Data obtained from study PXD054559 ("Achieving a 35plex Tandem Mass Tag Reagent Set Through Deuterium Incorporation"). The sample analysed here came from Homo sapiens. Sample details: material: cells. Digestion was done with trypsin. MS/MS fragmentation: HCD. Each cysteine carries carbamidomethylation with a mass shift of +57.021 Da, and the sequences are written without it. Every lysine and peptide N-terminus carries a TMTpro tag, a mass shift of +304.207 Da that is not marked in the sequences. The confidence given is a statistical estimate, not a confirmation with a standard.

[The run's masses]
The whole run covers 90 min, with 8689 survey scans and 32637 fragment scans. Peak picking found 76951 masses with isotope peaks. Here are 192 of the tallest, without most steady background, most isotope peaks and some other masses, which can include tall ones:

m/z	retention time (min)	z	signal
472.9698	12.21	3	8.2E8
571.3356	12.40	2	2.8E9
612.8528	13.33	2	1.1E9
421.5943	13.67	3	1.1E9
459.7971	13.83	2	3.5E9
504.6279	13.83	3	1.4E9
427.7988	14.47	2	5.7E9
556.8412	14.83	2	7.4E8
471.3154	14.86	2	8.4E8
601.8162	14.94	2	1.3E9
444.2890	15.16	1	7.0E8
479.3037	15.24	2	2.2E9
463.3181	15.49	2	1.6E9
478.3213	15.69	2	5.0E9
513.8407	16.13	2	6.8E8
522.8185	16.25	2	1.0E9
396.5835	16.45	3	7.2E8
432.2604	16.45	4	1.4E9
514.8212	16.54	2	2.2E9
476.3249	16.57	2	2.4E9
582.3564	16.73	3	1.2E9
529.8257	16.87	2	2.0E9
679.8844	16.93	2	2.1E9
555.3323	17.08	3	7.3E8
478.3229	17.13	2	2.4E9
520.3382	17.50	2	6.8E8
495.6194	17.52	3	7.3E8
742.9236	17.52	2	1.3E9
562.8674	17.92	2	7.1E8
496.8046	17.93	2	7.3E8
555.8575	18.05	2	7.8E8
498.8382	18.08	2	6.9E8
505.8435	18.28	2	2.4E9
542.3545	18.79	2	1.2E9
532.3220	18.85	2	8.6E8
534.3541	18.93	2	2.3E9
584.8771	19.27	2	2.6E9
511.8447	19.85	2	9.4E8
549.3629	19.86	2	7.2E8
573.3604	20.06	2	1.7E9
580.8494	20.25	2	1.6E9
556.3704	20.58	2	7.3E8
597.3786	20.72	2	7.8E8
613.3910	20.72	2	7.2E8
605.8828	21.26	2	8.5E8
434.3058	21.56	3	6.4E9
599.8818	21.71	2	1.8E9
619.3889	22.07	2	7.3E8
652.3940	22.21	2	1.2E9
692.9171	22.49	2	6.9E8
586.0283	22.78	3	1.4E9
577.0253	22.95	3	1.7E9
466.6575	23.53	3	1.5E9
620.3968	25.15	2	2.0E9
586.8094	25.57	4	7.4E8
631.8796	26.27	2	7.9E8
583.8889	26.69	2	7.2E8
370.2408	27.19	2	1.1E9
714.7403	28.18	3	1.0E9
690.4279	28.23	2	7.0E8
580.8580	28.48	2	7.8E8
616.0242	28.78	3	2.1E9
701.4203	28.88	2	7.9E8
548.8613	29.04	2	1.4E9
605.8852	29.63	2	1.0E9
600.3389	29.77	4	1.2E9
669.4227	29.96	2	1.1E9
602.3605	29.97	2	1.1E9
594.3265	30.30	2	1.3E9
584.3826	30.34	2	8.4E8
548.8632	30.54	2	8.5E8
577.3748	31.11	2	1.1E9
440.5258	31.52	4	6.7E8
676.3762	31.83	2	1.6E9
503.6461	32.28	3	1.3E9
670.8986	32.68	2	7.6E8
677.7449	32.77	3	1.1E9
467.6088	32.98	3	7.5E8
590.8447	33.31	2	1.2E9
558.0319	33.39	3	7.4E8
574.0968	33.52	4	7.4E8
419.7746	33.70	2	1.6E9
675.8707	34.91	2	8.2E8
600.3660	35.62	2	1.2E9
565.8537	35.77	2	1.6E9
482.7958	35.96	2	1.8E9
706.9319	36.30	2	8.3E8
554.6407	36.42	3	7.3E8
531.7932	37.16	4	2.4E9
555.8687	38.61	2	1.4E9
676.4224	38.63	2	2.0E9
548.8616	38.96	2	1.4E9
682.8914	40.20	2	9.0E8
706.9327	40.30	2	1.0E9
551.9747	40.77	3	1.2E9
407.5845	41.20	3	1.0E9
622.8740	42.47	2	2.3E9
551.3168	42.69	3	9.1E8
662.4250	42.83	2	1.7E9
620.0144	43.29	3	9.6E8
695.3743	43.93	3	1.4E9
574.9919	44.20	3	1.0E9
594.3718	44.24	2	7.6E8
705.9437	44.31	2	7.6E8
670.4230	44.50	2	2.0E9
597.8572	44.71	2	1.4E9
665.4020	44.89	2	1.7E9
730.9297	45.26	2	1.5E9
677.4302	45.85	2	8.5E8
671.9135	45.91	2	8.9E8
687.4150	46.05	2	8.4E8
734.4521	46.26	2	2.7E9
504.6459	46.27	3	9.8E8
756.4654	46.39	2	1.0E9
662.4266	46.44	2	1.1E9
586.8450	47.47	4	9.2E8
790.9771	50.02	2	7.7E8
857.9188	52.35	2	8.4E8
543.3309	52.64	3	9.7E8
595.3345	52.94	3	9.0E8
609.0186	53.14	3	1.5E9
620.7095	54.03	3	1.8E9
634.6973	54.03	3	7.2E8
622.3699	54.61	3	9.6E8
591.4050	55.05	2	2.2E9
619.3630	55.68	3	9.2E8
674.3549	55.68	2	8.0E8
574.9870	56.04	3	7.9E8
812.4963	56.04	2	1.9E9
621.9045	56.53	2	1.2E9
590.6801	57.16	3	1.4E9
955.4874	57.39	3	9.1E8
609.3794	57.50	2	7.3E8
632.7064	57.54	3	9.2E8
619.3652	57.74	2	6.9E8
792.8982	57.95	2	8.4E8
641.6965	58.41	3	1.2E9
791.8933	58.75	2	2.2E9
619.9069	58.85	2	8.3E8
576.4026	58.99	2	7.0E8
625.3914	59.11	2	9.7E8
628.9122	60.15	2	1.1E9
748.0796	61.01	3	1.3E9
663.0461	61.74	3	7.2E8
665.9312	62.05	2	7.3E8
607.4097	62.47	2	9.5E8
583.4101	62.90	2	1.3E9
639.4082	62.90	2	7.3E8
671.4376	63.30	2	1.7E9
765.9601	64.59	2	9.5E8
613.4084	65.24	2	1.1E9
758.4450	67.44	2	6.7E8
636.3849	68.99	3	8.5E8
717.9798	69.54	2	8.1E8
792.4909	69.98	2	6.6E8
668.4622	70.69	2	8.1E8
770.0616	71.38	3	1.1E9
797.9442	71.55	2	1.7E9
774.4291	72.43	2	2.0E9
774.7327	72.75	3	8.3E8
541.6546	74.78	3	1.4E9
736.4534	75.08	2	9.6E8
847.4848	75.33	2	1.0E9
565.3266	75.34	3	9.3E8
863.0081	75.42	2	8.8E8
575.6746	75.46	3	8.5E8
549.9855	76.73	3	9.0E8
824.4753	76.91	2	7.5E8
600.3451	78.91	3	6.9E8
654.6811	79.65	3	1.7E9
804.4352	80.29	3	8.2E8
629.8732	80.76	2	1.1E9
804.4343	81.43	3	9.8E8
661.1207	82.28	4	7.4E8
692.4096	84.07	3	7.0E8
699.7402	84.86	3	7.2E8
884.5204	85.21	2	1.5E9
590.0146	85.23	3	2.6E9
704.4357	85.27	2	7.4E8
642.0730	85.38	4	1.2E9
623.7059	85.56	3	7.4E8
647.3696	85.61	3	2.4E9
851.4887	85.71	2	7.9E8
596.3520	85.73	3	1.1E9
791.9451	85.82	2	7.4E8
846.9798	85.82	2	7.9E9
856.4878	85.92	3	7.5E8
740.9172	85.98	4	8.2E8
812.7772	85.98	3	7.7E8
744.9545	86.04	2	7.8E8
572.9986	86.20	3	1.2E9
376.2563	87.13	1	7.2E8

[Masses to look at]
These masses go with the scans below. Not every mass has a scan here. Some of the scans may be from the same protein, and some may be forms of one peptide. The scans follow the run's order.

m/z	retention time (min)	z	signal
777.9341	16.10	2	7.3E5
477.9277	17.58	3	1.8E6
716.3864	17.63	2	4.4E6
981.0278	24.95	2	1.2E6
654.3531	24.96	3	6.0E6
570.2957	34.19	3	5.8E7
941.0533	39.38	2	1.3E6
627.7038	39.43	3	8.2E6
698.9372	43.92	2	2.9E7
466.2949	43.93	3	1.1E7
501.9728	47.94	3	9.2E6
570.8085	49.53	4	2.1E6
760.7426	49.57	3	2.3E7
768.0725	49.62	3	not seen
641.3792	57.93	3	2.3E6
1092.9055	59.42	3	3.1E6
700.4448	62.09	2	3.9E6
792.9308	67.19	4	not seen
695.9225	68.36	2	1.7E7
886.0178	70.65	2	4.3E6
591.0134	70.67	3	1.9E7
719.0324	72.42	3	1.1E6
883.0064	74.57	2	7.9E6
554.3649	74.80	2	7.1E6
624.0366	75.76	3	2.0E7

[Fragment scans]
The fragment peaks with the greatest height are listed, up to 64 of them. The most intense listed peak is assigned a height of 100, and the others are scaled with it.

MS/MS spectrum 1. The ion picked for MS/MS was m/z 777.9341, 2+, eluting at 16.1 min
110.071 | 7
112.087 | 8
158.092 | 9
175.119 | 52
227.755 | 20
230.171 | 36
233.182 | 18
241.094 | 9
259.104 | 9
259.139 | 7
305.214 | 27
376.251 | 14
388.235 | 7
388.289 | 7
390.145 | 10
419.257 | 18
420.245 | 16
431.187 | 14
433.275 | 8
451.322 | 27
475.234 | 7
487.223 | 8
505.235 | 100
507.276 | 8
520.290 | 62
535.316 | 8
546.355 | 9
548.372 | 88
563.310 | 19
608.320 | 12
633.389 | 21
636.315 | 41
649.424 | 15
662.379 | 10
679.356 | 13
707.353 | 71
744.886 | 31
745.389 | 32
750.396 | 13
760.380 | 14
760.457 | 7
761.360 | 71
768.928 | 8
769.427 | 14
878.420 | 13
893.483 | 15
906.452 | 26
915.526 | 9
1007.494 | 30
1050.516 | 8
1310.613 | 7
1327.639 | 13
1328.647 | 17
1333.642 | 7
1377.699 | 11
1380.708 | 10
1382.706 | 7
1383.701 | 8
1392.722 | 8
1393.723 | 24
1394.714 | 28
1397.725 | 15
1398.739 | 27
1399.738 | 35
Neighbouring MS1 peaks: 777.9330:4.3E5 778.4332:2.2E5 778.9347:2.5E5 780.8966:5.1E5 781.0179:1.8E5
Candidate: NGSVDETPK
Confidence: 99%
Runners-up: nothing close
Ion assignments: y2 = 548.372 | b7 = 1007.494 | intact tag = 305.214 | y1 = 451.322 | b6 = 906.452 | b3 = 563.310 | b1 = 419.257 | y3 = 649.424 | y5 = 893.483 | p-NH3++ = 769.427 | b5-NH3 = 760.380 | b4 = 662.379 | a3 = 535.316 | p-H2O++ = 768.928 | y4-H2O = 760.457

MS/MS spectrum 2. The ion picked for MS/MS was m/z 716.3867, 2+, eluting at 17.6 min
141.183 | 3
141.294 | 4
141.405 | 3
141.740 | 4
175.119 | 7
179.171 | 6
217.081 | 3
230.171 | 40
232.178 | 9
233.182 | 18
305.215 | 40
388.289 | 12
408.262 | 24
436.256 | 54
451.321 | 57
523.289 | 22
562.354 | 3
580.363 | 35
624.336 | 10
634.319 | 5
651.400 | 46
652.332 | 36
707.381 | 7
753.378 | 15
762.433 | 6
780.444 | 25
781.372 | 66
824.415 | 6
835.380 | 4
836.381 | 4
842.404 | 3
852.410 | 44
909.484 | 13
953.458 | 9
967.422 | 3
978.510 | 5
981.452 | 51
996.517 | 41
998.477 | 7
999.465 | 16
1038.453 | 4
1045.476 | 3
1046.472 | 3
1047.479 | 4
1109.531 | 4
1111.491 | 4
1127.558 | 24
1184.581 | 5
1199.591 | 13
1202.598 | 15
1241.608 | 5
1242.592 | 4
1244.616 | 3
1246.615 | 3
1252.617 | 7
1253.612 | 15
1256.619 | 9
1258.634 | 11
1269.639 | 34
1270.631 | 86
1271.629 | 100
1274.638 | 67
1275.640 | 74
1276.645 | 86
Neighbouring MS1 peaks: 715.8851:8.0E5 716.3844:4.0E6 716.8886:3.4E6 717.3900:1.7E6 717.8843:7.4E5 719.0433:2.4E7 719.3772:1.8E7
Candidate: MSEEAEK
Confidence: 99%
Runners-up: nothing close
Ion assignments: b4 = 781.372 | y1 = 451.321 | b1 = 436.256 | b6 = 981.452 | y3 = 651.400 | b5 = 852.410 | y6 = 996.517 | intact tag = 305.215 | b3 = 652.332 | y2 = 580.363 | y4 = 780.444 | a1 = 408.262 | b2 = 523.289 | a4 = 753.378 | y5 = 909.484 | a3 = 624.336 | a6 = 953.458 | p-H2O++ = 707.381 | a5 = 824.415 | y4-H2O = 762.433 | y6-H2O = 978.510 | b3-H2O = 634.319 | internal SE = 217.081 | y2-H2O = 562.354

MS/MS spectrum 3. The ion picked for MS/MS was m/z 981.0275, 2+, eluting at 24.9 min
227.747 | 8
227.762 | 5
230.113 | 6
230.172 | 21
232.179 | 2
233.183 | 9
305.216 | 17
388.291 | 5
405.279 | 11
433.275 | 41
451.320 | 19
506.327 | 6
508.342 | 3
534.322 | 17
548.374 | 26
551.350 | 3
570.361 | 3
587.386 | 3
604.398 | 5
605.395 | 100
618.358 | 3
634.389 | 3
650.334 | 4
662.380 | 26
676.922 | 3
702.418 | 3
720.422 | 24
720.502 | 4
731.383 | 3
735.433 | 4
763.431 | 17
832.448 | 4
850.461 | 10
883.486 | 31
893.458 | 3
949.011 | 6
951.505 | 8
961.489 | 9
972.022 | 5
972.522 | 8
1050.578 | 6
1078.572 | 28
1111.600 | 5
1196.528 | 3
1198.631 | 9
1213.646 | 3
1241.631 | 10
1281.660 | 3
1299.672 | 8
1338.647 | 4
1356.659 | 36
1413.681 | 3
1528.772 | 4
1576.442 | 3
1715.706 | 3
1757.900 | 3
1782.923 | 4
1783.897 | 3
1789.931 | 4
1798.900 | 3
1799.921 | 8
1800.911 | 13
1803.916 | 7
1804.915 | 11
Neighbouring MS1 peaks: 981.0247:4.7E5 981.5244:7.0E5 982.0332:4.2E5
Candidate: QTQTSEVYDGPK
Confidence: 99%
Runners-up: nothing close
Ion assignments: y3 = 605.395 | b1 = 433.275 | b9 = 1356.659 | y5 = 883.486 | b7 = 1078.572 | y2 = 548.374 | b3 = 662.380 | y4 = 720.422 | y1 = 451.320 | b2 = 534.322 | intact tag = 305.216 | b4 = 763.431 | a1 = 405.279 | b5 = 850.461 | b8 = 1241.631 | b6-H2O = 961.489 | y8 = 1198.631 | p-NH3++ = 972.522 | y9 = 1299.672 | a7 = 1050.578 | a2 = 506.327 | internal TQ = 230.113 | y7 = 1111.600 | p-H2O++ = 972.022 | b5-H2O = 832.448 | b9-H2O = 1338.647 | a4 = 735.433 | y11 = 1528.772 | y3-H2O = 587.386 | b10 = 1413.681 | a8 = 1213.646 | y9-H2O = 1281.660 | a3 = 634.389 | y4-H2O = 702.418

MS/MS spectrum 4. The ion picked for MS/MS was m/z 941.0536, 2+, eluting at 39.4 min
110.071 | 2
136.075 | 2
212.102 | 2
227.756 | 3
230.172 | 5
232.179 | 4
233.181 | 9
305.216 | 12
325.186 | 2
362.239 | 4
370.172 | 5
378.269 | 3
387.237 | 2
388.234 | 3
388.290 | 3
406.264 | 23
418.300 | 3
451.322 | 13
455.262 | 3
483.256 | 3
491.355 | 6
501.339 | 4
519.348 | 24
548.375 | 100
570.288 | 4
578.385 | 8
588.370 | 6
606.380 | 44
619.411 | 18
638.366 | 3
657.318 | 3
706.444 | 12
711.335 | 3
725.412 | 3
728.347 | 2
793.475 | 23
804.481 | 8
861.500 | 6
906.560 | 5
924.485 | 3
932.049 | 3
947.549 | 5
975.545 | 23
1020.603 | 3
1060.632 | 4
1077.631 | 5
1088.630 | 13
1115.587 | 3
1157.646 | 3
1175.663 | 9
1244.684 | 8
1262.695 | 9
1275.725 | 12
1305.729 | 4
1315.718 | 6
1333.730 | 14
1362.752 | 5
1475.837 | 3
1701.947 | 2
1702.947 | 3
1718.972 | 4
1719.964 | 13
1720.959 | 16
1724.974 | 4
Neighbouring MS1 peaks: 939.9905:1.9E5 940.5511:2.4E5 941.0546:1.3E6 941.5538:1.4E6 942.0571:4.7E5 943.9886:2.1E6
Candidate: TLSPTGNISSAPK
Confidence: 99%
Runners-up: nothing close
Ion assignments: y2 = 548.375 | b3 = 606.380 | b2 = 519.348 | b1 = 406.264 | y5 = 793.475 | b7 = 975.545 | y3 = 619.411 | b11 = 1333.730 | y1 = 451.322 | b8 = 1088.630 | y4 = 706.444 | y10 = 1275.725 | intact tag = 305.216 | b10 = 1262.695 | b9 = 1175.663 | a3 = 578.385 | b5 = 804.481 | b10-H2O = 1244.684 | b11-H2O = 1315.718 | a2 = 491.355 | b6 = 861.500 | b3-H2O = 588.370 | internal PTGN = 370.172 | y8 = 1077.631 | y11 = 1362.752 | y6 = 906.560 | a7 = 947.549 | a11 = 1305.729 | internal PTGNIS = 570.288 | a8 = 1060.632 | b2-H2O = 501.339 | a1 = 378.269 | p-H2O++ = 932.049 | b9-H2O = 1157.646 | internal PTGNI = 483.256 | y7 = 1020.603 | y10++ = 638.366 | y12 = 1475.837

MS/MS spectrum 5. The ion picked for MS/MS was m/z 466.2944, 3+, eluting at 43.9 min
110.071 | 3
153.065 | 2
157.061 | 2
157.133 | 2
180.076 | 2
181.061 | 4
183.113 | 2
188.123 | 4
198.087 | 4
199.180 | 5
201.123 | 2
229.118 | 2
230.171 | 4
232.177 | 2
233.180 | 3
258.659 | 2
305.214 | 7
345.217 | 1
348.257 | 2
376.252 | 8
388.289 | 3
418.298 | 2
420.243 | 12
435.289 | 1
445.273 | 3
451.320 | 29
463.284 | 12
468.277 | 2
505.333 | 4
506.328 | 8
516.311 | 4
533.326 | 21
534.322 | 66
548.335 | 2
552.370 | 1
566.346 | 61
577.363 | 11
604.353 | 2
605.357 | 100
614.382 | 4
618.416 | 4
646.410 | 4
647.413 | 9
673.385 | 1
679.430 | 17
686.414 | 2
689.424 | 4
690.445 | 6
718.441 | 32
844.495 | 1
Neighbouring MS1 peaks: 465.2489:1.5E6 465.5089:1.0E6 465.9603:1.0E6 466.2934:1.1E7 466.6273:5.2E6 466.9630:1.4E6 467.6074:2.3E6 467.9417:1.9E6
Candidate: ASAALLDK
Confidence: 99%
Runners-up: nothing close
Ion assignments: b4 = 605.357 | b3 = 534.322 | y2 = 566.346 | b5 = 718.441 | y1 = 451.320 | y3 = 679.430 | b2 = 463.284 | a4 = 577.363 | a3 = 506.328 | b1 = 376.252 | intact tag = 305.214 | a5 = 690.445 | b3-H2O = 516.311 | b2-H2O = 445.273 | internal LD-CO = 201.123 | internal LD = 229.118 | y2-H2O = 548.335 | a1 = 348.257 | a2 = 435.289

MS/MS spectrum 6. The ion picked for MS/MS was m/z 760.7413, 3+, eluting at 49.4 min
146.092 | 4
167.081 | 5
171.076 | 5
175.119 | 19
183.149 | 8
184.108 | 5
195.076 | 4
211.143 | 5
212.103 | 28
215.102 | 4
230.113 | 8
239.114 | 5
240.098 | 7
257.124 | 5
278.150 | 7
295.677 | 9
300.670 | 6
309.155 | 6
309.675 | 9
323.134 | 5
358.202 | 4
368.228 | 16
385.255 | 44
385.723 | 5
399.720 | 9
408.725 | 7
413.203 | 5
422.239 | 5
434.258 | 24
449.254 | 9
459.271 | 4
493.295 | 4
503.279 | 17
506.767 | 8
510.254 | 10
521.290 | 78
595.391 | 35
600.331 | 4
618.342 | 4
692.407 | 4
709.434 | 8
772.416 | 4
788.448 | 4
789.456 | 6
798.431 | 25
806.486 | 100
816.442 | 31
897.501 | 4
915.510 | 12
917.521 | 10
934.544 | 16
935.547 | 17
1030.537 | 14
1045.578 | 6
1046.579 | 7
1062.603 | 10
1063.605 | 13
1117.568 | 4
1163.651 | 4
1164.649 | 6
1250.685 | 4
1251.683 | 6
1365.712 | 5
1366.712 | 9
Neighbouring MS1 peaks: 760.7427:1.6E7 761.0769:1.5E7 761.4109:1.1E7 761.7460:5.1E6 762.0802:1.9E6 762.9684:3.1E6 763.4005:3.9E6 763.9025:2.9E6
Candidate: ESPPTVDSTQQPNPLPLR
Confidence: 99%
Runners-up: nothing close
Ion assignments: y7 = 806.486 | b2 = 521.290 | y3 = 385.255 | y5 = 595.391 | b5 = 816.442 | internal PN = 212.103 | b5-H2O = 798.431 | b1 = 434.258 | y1 = 175.119 | b2-H2O = 503.279 | y8 isotope = 935.547 | y3-NH3 = 368.228 | y8 = 934.544 | b7 = 1030.537 | y9 isotope = 1063.605 | b6 = 915.510 | y9 = 1062.603 | internal PPTVD = 510.254 | y8-NH3 = 917.521 | internal PL-CO = 183.149 | y6 = 709.434 | internal TQ = 230.113 | y9-NH3 isotope = 1046.579 | y7-NH3 = 789.456 | y11 isotope = 1251.683 | y9-NH3 = 1045.578 | y10 isotope = 1164.649 | internal PNP = 309.155 | internal PL = 211.143 | internal QQ = 257.124 | y12 = 1365.712 | internal PN-CO = 184.108 | internal PTVD = 413.203 | internal PNPL = 422.239 | y11 = 1250.685 | a5 = 788.448 | b3 = 618.342 | y10 = 1163.651 | a2 = 493.295 | b3-H2O = 600.331 | y6-NH3 = 692.407 | b6-H2O = 897.501 | b8 = 1117.568 | internal VD = 215.102

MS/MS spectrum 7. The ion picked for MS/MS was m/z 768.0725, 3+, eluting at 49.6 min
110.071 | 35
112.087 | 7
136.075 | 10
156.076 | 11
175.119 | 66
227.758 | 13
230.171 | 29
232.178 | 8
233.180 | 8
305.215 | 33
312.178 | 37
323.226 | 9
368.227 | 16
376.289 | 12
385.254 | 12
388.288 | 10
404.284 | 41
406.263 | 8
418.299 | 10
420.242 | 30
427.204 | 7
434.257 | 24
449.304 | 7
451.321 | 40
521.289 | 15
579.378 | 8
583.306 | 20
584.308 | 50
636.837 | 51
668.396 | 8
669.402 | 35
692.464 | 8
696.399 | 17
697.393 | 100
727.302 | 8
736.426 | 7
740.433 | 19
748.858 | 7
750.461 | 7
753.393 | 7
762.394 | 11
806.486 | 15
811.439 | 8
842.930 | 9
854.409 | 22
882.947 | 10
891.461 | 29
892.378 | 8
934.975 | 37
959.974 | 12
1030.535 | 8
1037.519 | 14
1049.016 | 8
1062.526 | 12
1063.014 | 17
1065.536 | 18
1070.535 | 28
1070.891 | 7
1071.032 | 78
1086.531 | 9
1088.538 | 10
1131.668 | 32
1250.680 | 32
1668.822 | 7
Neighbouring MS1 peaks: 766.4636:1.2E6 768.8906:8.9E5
Candidate: ESPPTVDSTQQPNPLPLR + a sodium ion in place of a proton (+21.982 Da) (site open)
Confidence: 40%
Runners-up: other (confidence 60%)
Ion assignments: y1 = 175.119 | y17++ = 934.975 | intact tag = 305.215 | y11 = 1250.680 | y16++ = 891.461 | b1 = 434.257 | y3-NH3 = 368.227 | y7 = 806.486 | b2 = 521.289 | y3 = 385.254 | p-NH3+++ = 762.394 | y16-NH3++ = 882.947 | y15++ = 842.930 | a1 = 406.263 | immonium R-NH3 = 112.087

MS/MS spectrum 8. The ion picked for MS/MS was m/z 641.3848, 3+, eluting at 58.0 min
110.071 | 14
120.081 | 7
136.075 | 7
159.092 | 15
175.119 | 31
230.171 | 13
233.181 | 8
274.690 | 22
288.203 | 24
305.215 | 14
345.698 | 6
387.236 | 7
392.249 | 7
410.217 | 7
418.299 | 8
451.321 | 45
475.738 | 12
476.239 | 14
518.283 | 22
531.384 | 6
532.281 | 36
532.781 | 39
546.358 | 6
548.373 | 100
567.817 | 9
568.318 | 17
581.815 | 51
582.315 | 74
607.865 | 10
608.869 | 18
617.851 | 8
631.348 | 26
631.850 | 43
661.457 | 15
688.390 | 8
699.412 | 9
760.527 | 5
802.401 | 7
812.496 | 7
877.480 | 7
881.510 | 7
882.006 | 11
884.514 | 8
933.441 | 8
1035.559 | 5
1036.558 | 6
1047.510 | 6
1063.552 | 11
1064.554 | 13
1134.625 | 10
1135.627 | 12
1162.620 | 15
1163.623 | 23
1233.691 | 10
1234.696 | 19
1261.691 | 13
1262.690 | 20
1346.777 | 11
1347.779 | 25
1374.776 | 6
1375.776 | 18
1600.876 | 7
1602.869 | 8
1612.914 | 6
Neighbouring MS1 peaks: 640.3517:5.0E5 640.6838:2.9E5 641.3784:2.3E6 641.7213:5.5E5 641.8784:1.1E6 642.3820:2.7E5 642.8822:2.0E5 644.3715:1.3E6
Candidate: NRDEMLVVLPK
Confidence: 99%
Runners-up: nothing close
Ion assignments: y2 = 548.373 | b7++ = 581.815 | y1 = 451.321 | b6++ isotope = 532.781 | b6++ = 532.281 | b8++ = 631.348 | y9 = 1347.779 | y2++ = 274.690 | b8 isotope = 1262.690 | y3 = 661.457 | b7 = 1162.620 | intact tag = 305.215 | b8 = 1261.691 | b6 isotope = 1064.554 | a7 isotope = 1135.627 | b5++ = 475.738 | b6 = 1063.552 | a9 = 1346.777 | a7 = 1134.625 | a8 = 1233.691 | b5-NH3 = 933.441 | b4-NH3 = 802.401 | b4++ = 410.217 | b9 = 1374.776 | b3++ = 345.698 | a6 isotope = 1036.558 | y4 = 760.527 | a6 = 1035.559

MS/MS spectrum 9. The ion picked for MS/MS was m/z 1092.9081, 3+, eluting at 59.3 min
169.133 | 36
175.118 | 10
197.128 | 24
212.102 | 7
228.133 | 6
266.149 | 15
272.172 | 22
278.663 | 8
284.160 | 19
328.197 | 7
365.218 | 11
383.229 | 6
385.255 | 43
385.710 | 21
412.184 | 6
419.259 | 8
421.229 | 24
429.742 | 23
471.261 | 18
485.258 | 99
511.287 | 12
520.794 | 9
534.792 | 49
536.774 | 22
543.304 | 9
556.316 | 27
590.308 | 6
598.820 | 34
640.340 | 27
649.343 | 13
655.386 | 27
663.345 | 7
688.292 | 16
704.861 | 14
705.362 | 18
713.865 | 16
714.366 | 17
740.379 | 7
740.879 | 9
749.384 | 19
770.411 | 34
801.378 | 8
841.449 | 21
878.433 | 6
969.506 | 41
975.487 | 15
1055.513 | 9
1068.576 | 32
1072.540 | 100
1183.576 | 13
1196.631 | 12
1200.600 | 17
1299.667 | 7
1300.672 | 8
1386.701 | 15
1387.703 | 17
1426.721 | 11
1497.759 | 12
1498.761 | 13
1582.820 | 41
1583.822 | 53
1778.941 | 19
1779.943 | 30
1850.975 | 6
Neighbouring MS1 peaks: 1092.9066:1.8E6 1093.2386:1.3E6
Candidate: NHVDAQVQTEAPVPVSVQPPSQYDIPR as its M+1 isotope
Confidence: 99%
Runners-up: nothing close
Ion assignments: y9 = 1072.540 | b6++ = 485.258 | y14 isotope = 1583.822 | b7++ = 534.792 | y3 = 385.255 | y14 = 1582.820 | b6 = 969.506 | internal PV-CO = 169.133 | b8++ = 598.820 | b4 = 770.411 | b7 = 1068.576 | y16 isotope = 1779.943 | b2 = 556.316 | b3 = 655.386 | b9-H2O++ = 640.340 | internal PV = 197.128 | b5++ = 421.229 | y2 = 272.172 | y9++ = 536.774 | b5 = 841.449 | b4++ = 385.710 | b11++ = 749.384 | internal PVS = 284.160 | y16 = 1778.941 | b10-H2O++ isotope = 705.362 | b10++ isotope = 714.366 | y10 = 1200.600 | y12 isotope = 1387.703 | b10++ = 713.865 | internal PPSQYD = 688.292 | y8 = 975.487 | y12 = 1386.701 | internal PVS-H2O = 266.149 | b10-H2O++ = 704.861 | b11 isotope = 1498.761 | y10-NH3 = 1183.576 | b9++ = 649.343 | internal PVSVQ = 511.287 | b8 = 1196.631 | b11 = 1497.759 | b10 = 1426.721 | internal APVP = 365.218 | y1 = 175.118 | y9-NH3 = 1055.513 | b11-H2O++ isotope = 740.879 | b2++ = 278.663 | b1 = 419.259 | y11 isotope = 1300.672 | b3++ = 328.197 | b11-H2O++ = 740.379 | y11 = 1299.667 | y5 = 663.345 | y7 = 878.433 | internal VPVS = 383.229 | b8-NH3++ = 590.308 | internal QV = 228.133

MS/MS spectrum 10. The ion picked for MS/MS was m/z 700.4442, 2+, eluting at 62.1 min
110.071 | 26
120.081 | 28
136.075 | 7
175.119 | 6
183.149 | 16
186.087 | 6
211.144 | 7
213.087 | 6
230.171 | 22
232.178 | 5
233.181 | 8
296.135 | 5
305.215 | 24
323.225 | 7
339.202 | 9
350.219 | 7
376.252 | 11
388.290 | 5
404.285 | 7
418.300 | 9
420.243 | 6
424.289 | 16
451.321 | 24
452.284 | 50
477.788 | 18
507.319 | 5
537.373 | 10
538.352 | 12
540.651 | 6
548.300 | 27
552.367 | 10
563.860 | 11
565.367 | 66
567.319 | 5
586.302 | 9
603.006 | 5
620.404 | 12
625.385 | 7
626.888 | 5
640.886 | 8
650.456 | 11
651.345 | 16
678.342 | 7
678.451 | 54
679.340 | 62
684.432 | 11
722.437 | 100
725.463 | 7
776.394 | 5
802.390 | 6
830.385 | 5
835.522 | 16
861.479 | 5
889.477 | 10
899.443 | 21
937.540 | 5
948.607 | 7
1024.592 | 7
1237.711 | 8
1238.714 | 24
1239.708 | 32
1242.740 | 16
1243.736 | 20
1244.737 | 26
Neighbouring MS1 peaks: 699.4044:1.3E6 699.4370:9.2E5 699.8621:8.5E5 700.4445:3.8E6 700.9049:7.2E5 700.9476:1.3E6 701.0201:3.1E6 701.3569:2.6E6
Candidate: LFIPSSK
Confidence: 90%
Runners-up: IFIPSSK (confidence 5%)
I/L variants: identical fragment masses.
Ion assignments under the best match: y4 = 722.437 | b2 = 565.367 | b3 = 678.451 | immonium F = 120.081 | y1 = 451.321 | intact tag = 305.215 | y5 = 835.522 | y2 = 538.352 | a3 = 650.456 | a2 = 537.373 | b1 = 418.300 | y3 = 625.385

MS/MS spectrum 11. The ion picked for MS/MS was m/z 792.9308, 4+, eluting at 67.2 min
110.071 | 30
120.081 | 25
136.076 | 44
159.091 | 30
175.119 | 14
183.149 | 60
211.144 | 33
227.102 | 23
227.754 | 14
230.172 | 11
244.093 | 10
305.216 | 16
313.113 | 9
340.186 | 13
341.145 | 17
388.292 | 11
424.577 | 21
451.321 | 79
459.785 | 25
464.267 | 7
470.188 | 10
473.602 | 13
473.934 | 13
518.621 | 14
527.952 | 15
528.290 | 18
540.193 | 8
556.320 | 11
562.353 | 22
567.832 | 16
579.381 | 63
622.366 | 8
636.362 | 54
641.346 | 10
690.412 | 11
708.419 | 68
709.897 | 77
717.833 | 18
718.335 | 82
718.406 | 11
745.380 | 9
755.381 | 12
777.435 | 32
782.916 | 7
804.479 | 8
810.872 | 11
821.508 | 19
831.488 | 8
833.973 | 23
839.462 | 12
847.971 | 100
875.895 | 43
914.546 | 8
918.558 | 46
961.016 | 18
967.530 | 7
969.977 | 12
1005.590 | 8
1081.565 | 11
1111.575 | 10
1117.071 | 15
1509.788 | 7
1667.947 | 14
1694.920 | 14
Candidate: YSNLRPVHFYIPENESPLEQK
Confidence: 99%
Runners-up: nothing close
Ion assignments: b11++ = 847.971 | y1 = 451.321 | b9++ = 709.897 | y3 = 708.419 | y2 = 579.381 | internal IP-CO = 183.149 | b8++ = 636.362 | y5 = 918.558 | immonium Y = 136.076 | internal IP = 211.144 | immonium H = 110.071 | y5++ = 459.785 | immonium F = 120.081 | internal PE = 227.102 | y2-NH3 = 562.353 | b8+++ = 424.577 | y4 = 821.508 | b13++ = 961.016 | b10+++ isotope = 528.290 | internal PEN = 341.145 | intact tag = 305.216 | b7++ = 567.832 | b10+++ = 527.952 | b16-H2O++ = 1117.071 | b11 = 1694.920 | b9+++ isotope = 473.934 | internal IPE = 340.186 | b9+++ = 473.602 | b11-NH3++ = 839.462 | y3-H2O = 690.412 | internal PENE = 470.188 | internal EN = 244.093 | y6 = 1005.590 | y4-NH3 = 804.479 | b10-NH3++ = 782.916

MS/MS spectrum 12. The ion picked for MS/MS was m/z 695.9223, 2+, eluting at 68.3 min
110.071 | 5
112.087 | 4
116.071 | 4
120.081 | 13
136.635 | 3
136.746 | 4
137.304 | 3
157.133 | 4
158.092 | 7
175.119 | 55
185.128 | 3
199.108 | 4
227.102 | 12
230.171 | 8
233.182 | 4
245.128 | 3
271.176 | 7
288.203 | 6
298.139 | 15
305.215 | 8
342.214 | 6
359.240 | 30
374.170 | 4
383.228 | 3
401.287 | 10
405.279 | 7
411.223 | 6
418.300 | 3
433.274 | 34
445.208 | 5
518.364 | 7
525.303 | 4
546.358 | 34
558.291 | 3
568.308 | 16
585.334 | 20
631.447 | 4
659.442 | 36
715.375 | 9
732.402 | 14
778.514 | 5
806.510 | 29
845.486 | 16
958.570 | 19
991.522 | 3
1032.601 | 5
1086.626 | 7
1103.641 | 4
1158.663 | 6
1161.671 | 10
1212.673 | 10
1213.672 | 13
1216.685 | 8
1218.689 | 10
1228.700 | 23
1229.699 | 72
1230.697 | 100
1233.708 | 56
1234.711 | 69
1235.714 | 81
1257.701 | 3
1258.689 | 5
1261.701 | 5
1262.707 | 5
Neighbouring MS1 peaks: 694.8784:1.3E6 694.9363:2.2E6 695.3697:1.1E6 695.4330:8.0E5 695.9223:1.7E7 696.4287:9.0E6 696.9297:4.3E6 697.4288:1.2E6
Candidate: QIIFPEALR
Confidence: 99%
Runners-up: nothing close
Ion assignments: y1 = 175.119 | b3 = 659.442 | b2 = 546.358 | b1 = 433.274 | y3 = 359.240 | b4 = 806.510 | y5 = 585.334 | y8 = 958.570 | y7 = 845.486 | y5-NH3 = 568.308 | internal PEA = 298.139 | y6 = 732.402 | immonium F = 120.081 | y6-NH3 = 715.375 | intact tag = 305.215 | y1-NH3 = 158.092 | a1 = 405.279 | a2 = 518.364 | y2-NH3 = 271.176 | internal PEAL = 411.223 | y2 = 288.203 | y3-NH3 = 342.214 | a4 = 778.514 | b6 = 1032.601 | internal FPEA = 445.208 | a3 = 631.447 | b7 = 1103.641 | immonium R-NH3 = 112.087 | internal FPE = 374.170

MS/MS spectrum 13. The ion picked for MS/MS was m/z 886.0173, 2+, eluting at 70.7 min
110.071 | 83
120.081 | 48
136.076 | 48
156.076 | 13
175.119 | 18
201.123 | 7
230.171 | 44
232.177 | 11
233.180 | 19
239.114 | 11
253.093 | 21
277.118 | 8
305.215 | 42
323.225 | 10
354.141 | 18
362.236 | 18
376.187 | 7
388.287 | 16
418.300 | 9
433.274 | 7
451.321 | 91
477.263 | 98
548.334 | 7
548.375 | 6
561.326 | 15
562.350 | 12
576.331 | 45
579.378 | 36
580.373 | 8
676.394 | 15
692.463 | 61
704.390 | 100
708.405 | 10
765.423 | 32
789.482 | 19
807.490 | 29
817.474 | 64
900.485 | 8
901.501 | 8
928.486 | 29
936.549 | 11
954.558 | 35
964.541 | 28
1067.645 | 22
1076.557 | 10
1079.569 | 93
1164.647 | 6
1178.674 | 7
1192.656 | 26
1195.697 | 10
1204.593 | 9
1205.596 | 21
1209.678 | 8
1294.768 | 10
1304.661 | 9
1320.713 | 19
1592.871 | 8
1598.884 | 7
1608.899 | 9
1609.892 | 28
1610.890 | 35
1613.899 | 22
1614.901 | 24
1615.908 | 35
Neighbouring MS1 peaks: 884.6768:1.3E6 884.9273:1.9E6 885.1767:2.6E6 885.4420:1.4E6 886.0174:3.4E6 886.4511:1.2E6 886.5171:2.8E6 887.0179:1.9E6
Candidate: GDVQLFDLQK
Confidence: 99%
Runners-up: nothing close
Ion assignments: b4 = 704.390 | b2 = 477.263 | b7 = 1079.569 | y1 = 451.321 | b5 = 817.474 | y3 = 692.463 | immonium F = 120.081 | b3 = 576.331 | intact tag = 305.215 | y2 = 579.378 | y5 = 954.558 | y4 = 807.490 | b6 = 964.541 | b8 = 1192.656 | y6 = 1067.645 | b9 = 1320.713 | y4-H2O = 789.482 | b1 = 362.236 | a4 = 676.394 | y2-NH3 = 562.350 | y5-H2O = 936.549 | y7 = 1195.697 | y8 = 1294.768 | internal LFD = 376.187 | y7-NH3 = 1178.674 | a3 = 548.334

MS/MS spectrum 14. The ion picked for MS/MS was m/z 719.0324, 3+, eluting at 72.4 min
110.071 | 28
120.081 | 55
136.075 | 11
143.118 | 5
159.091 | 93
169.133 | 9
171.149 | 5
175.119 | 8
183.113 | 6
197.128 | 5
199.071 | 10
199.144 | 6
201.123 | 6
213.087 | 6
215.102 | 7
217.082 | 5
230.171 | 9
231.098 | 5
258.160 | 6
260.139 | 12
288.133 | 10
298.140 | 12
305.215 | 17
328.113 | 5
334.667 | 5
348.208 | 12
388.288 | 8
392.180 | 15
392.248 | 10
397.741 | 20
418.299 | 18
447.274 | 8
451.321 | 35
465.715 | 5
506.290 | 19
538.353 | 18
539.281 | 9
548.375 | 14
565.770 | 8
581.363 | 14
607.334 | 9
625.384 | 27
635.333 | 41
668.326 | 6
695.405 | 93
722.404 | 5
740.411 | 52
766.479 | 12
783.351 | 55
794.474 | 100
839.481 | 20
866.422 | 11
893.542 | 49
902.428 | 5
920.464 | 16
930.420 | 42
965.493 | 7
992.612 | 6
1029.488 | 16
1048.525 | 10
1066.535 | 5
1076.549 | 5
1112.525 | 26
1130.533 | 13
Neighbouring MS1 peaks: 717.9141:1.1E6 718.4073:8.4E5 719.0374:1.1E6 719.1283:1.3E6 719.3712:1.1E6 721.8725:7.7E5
Candidate: SM(+15.99)EDFVTWVDSSK
Confidence: 99%
Runners-up: nothing close
Ion assignments: immonium W = 159.091 | b4 = 783.351 | immonium F = 120.081 | y4 = 740.411 | b5 = 930.420 | y1 = 451.321 | y3 = 625.384 | b7-H2O = 1112.525 | y5 = 839.481 | y2 = 538.353 | intact tag = 305.215 | b6 = 1029.488 | b7 = 1130.533 | internal TW-CO = 260.139 | b5-CH4SO = 866.422 | internal TW = 288.133 | b1 = 392.248 | b2 = 539.281 | b6-CH4SO = 965.493 | internal VD = 215.102 | b3 = 668.326 | internal VT = 201.123 | internal VT-H2O = 183.113 | y4-H2O = 722.404 | a5 = 902.428 | b7-CH4SO = 1066.535

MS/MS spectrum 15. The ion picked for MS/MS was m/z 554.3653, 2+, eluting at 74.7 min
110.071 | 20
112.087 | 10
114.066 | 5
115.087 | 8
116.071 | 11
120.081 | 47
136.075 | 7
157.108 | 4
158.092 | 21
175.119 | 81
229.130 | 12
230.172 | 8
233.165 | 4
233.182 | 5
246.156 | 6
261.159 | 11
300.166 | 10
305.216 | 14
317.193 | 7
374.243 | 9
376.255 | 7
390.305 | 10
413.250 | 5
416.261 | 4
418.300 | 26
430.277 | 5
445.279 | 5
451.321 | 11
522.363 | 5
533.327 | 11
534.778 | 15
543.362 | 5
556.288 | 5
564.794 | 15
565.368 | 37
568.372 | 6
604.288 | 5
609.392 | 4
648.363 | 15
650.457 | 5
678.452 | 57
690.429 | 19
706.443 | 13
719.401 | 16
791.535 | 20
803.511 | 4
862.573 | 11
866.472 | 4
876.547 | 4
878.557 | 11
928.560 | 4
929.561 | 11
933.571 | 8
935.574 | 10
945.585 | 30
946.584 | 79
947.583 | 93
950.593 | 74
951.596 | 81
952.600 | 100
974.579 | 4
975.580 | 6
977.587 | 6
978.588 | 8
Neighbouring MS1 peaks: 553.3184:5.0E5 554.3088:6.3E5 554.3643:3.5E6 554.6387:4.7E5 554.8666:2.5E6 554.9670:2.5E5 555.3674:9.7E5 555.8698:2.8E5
Candidate: IFLLAAR
Confidence: 99%
Runners-up: nothing close
Ion assignments: y1 = 175.119 | b3 = 678.452 | immonium F = 120.081 | b2 = 565.368 | b1 = 418.300 | y1-NH3 = 158.092 | b4 = 791.535 | y6 = 690.429 | intact tag = 305.216 | y2-NH3 = 229.130 | b5 = 862.573 | a1 = 390.305 | immonium R-NH3 = 112.087 | y3-NH3 = 300.166 | internal FLL = 374.243 | y3 = 317.193 | y2 = 246.156 | y5 = 543.362 | y4 = 430.277 | y4-NH3 = 413.250 | internal FLLA = 445.279 | a3 = 650.457 | y1-H2O = 157.108

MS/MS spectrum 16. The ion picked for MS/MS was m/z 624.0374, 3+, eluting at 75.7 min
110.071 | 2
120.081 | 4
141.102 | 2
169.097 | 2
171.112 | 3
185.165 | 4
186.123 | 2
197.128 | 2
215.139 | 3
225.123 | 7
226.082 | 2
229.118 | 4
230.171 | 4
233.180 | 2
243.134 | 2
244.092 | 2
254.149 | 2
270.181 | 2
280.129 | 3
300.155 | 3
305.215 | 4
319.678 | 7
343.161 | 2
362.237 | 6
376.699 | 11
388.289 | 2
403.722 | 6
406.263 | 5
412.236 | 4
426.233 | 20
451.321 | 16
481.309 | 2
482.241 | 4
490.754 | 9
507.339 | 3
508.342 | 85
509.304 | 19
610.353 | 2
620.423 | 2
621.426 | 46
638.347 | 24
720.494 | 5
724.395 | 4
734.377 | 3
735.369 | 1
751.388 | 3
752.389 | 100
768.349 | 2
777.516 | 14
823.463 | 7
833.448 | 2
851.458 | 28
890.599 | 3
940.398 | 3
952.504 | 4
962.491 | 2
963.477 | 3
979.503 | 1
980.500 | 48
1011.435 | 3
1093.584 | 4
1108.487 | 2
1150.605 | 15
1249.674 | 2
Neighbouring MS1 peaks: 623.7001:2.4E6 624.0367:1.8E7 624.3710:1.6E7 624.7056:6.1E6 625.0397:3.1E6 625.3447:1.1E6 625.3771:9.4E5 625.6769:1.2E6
Candidate: GFENVELGVIGK
Confidence: 99%
Runners-up: nothing close
Ion assignments: b4 = 752.389 | y2 = 508.342 | b6 = 980.500 | y3 = 621.426 | b5 = 851.458 | b3 = 638.347 | b2 = 509.304 | y1 = 451.321 | b8 = 1150.605 | y5 = 777.516 | a5 = 823.463 | internal EL-H2O = 225.123 | b1 = 362.237 | y4 = 720.494 | intact tag = 305.215 | b7 = 1093.584 | a4 = 724.395 | internal VE = 229.118 | a6 = 952.504 | immonium F = 120.081 | internal LG = 171.112 | b6-NH3 = 963.477 | internal ELG = 300.155 | y6 = 890.599 | internal EL-CO = 215.139 | b4-H2O = 734.377 | internal EN-H2O = 226.082 | internal EN = 244.092 | internal LGV = 270.181 | b5-H2O = 833.448 | b9 = 1249.674 | a2 = 481.309 | a3 = 610.353 | b6-H2O = 962.491 | internal ENV = 343.161 | internal EL = 243.134 | b4-NH3 = 735.369

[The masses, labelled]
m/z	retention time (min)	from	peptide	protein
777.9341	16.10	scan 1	NGSVDETPK	SMG1
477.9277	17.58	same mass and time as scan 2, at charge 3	MSEEAEK	FAM177A1
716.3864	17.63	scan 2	MSEEAEK	FAM177A1
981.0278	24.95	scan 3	QTQTSEVYDGPK	PCM1
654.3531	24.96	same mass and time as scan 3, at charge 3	QTQTSEVYDGPK	PCM1
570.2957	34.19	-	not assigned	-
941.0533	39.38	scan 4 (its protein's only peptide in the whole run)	TLSPTGNISSAPK	SUN1 (rests on one peptide)
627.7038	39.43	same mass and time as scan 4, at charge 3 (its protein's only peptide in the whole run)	TLSPTGNISSAPK	SUN1 (rests on one peptide)
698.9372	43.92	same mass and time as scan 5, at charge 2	ASAALLDK	IMP3
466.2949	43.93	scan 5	ASAALLDK	IMP3
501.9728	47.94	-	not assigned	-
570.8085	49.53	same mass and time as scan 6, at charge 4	ESPPTVDSTQQPNPLPLR	PCM1
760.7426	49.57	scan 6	ESPPTVDSTQQPNPLPLR	PCM1
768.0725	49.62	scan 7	ESPPTVDSTQQPNPLPLR and a sodium ion in place of a proton (+21.982 Da), position not fixed by the fragments (only a guess)	PCM1, if the peptide is right
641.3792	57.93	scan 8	NRDEMLVVLPK	SMG1
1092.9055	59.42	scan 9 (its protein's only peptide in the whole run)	NHVDAQVQTEAPVPVSVQPPSQYDIPR as its M+1 isotope	DYNC2I2 (rests on one peptide)
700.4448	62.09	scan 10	LFIPSSK	SMG1 (or a close relative)
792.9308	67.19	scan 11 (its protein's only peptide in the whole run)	YSNLRPVHFYIPENESPLEQK	COA8 (rests on one peptide)
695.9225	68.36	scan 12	QIIFPEALR	SMG1
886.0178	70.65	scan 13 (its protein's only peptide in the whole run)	GDVQLFDLQK	DYNC2I2 (rests on one peptide)
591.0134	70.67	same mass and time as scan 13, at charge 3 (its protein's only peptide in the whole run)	GDVQLFDLQK	DYNC2I2 (rests on one peptide)
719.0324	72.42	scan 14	SM(+15.99)EDFVTWVDSSK	IMP3
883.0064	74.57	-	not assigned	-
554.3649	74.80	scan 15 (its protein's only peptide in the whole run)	IFLLAAR	TULP3 (rests on one peptide)
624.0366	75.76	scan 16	GFENVELGVIGK	FAM177A1

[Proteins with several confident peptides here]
- Scans 1, 8, 10 and 12: 4 peptides of Serine/threonine-protein kinase SMG1 (SMG1, Q96Q15). These scans cover residues 523-529, 2477-2487, 2863-2871 and 2945-2953 of its 3661 residues. 1 of the peptides could also come from a close relative.
- Scans 2 and 16: 2 peptides of Protein FAM177A1 (FAM177A1, Q8N128). These scans cover residues 38-49 and 155-161 of its 213 residues.
- Scans 3 and 6: 2 peptides of Pericentriolar material 1 protein (PCM1, Q15154). These scans cover residues 1750-1761 and 1890-1907 of its 2024 residues. Scan 7 may belong here too.
- Scans 5 and 14: 2 peptides of U3 small nucleolar ribonucleoprotein protein IMP3 (IMP3, Q9NV31). These scans cover residues 75-82 and 153-165 of its 184 residues.
- Scans 9 and 13: 2 peptides of Cytoplasmic dynein 2 intermediate chain 2 (DYNC2I2, Q96EX3). These scans cover residues 81-107 and 458-467 of its 536 residues.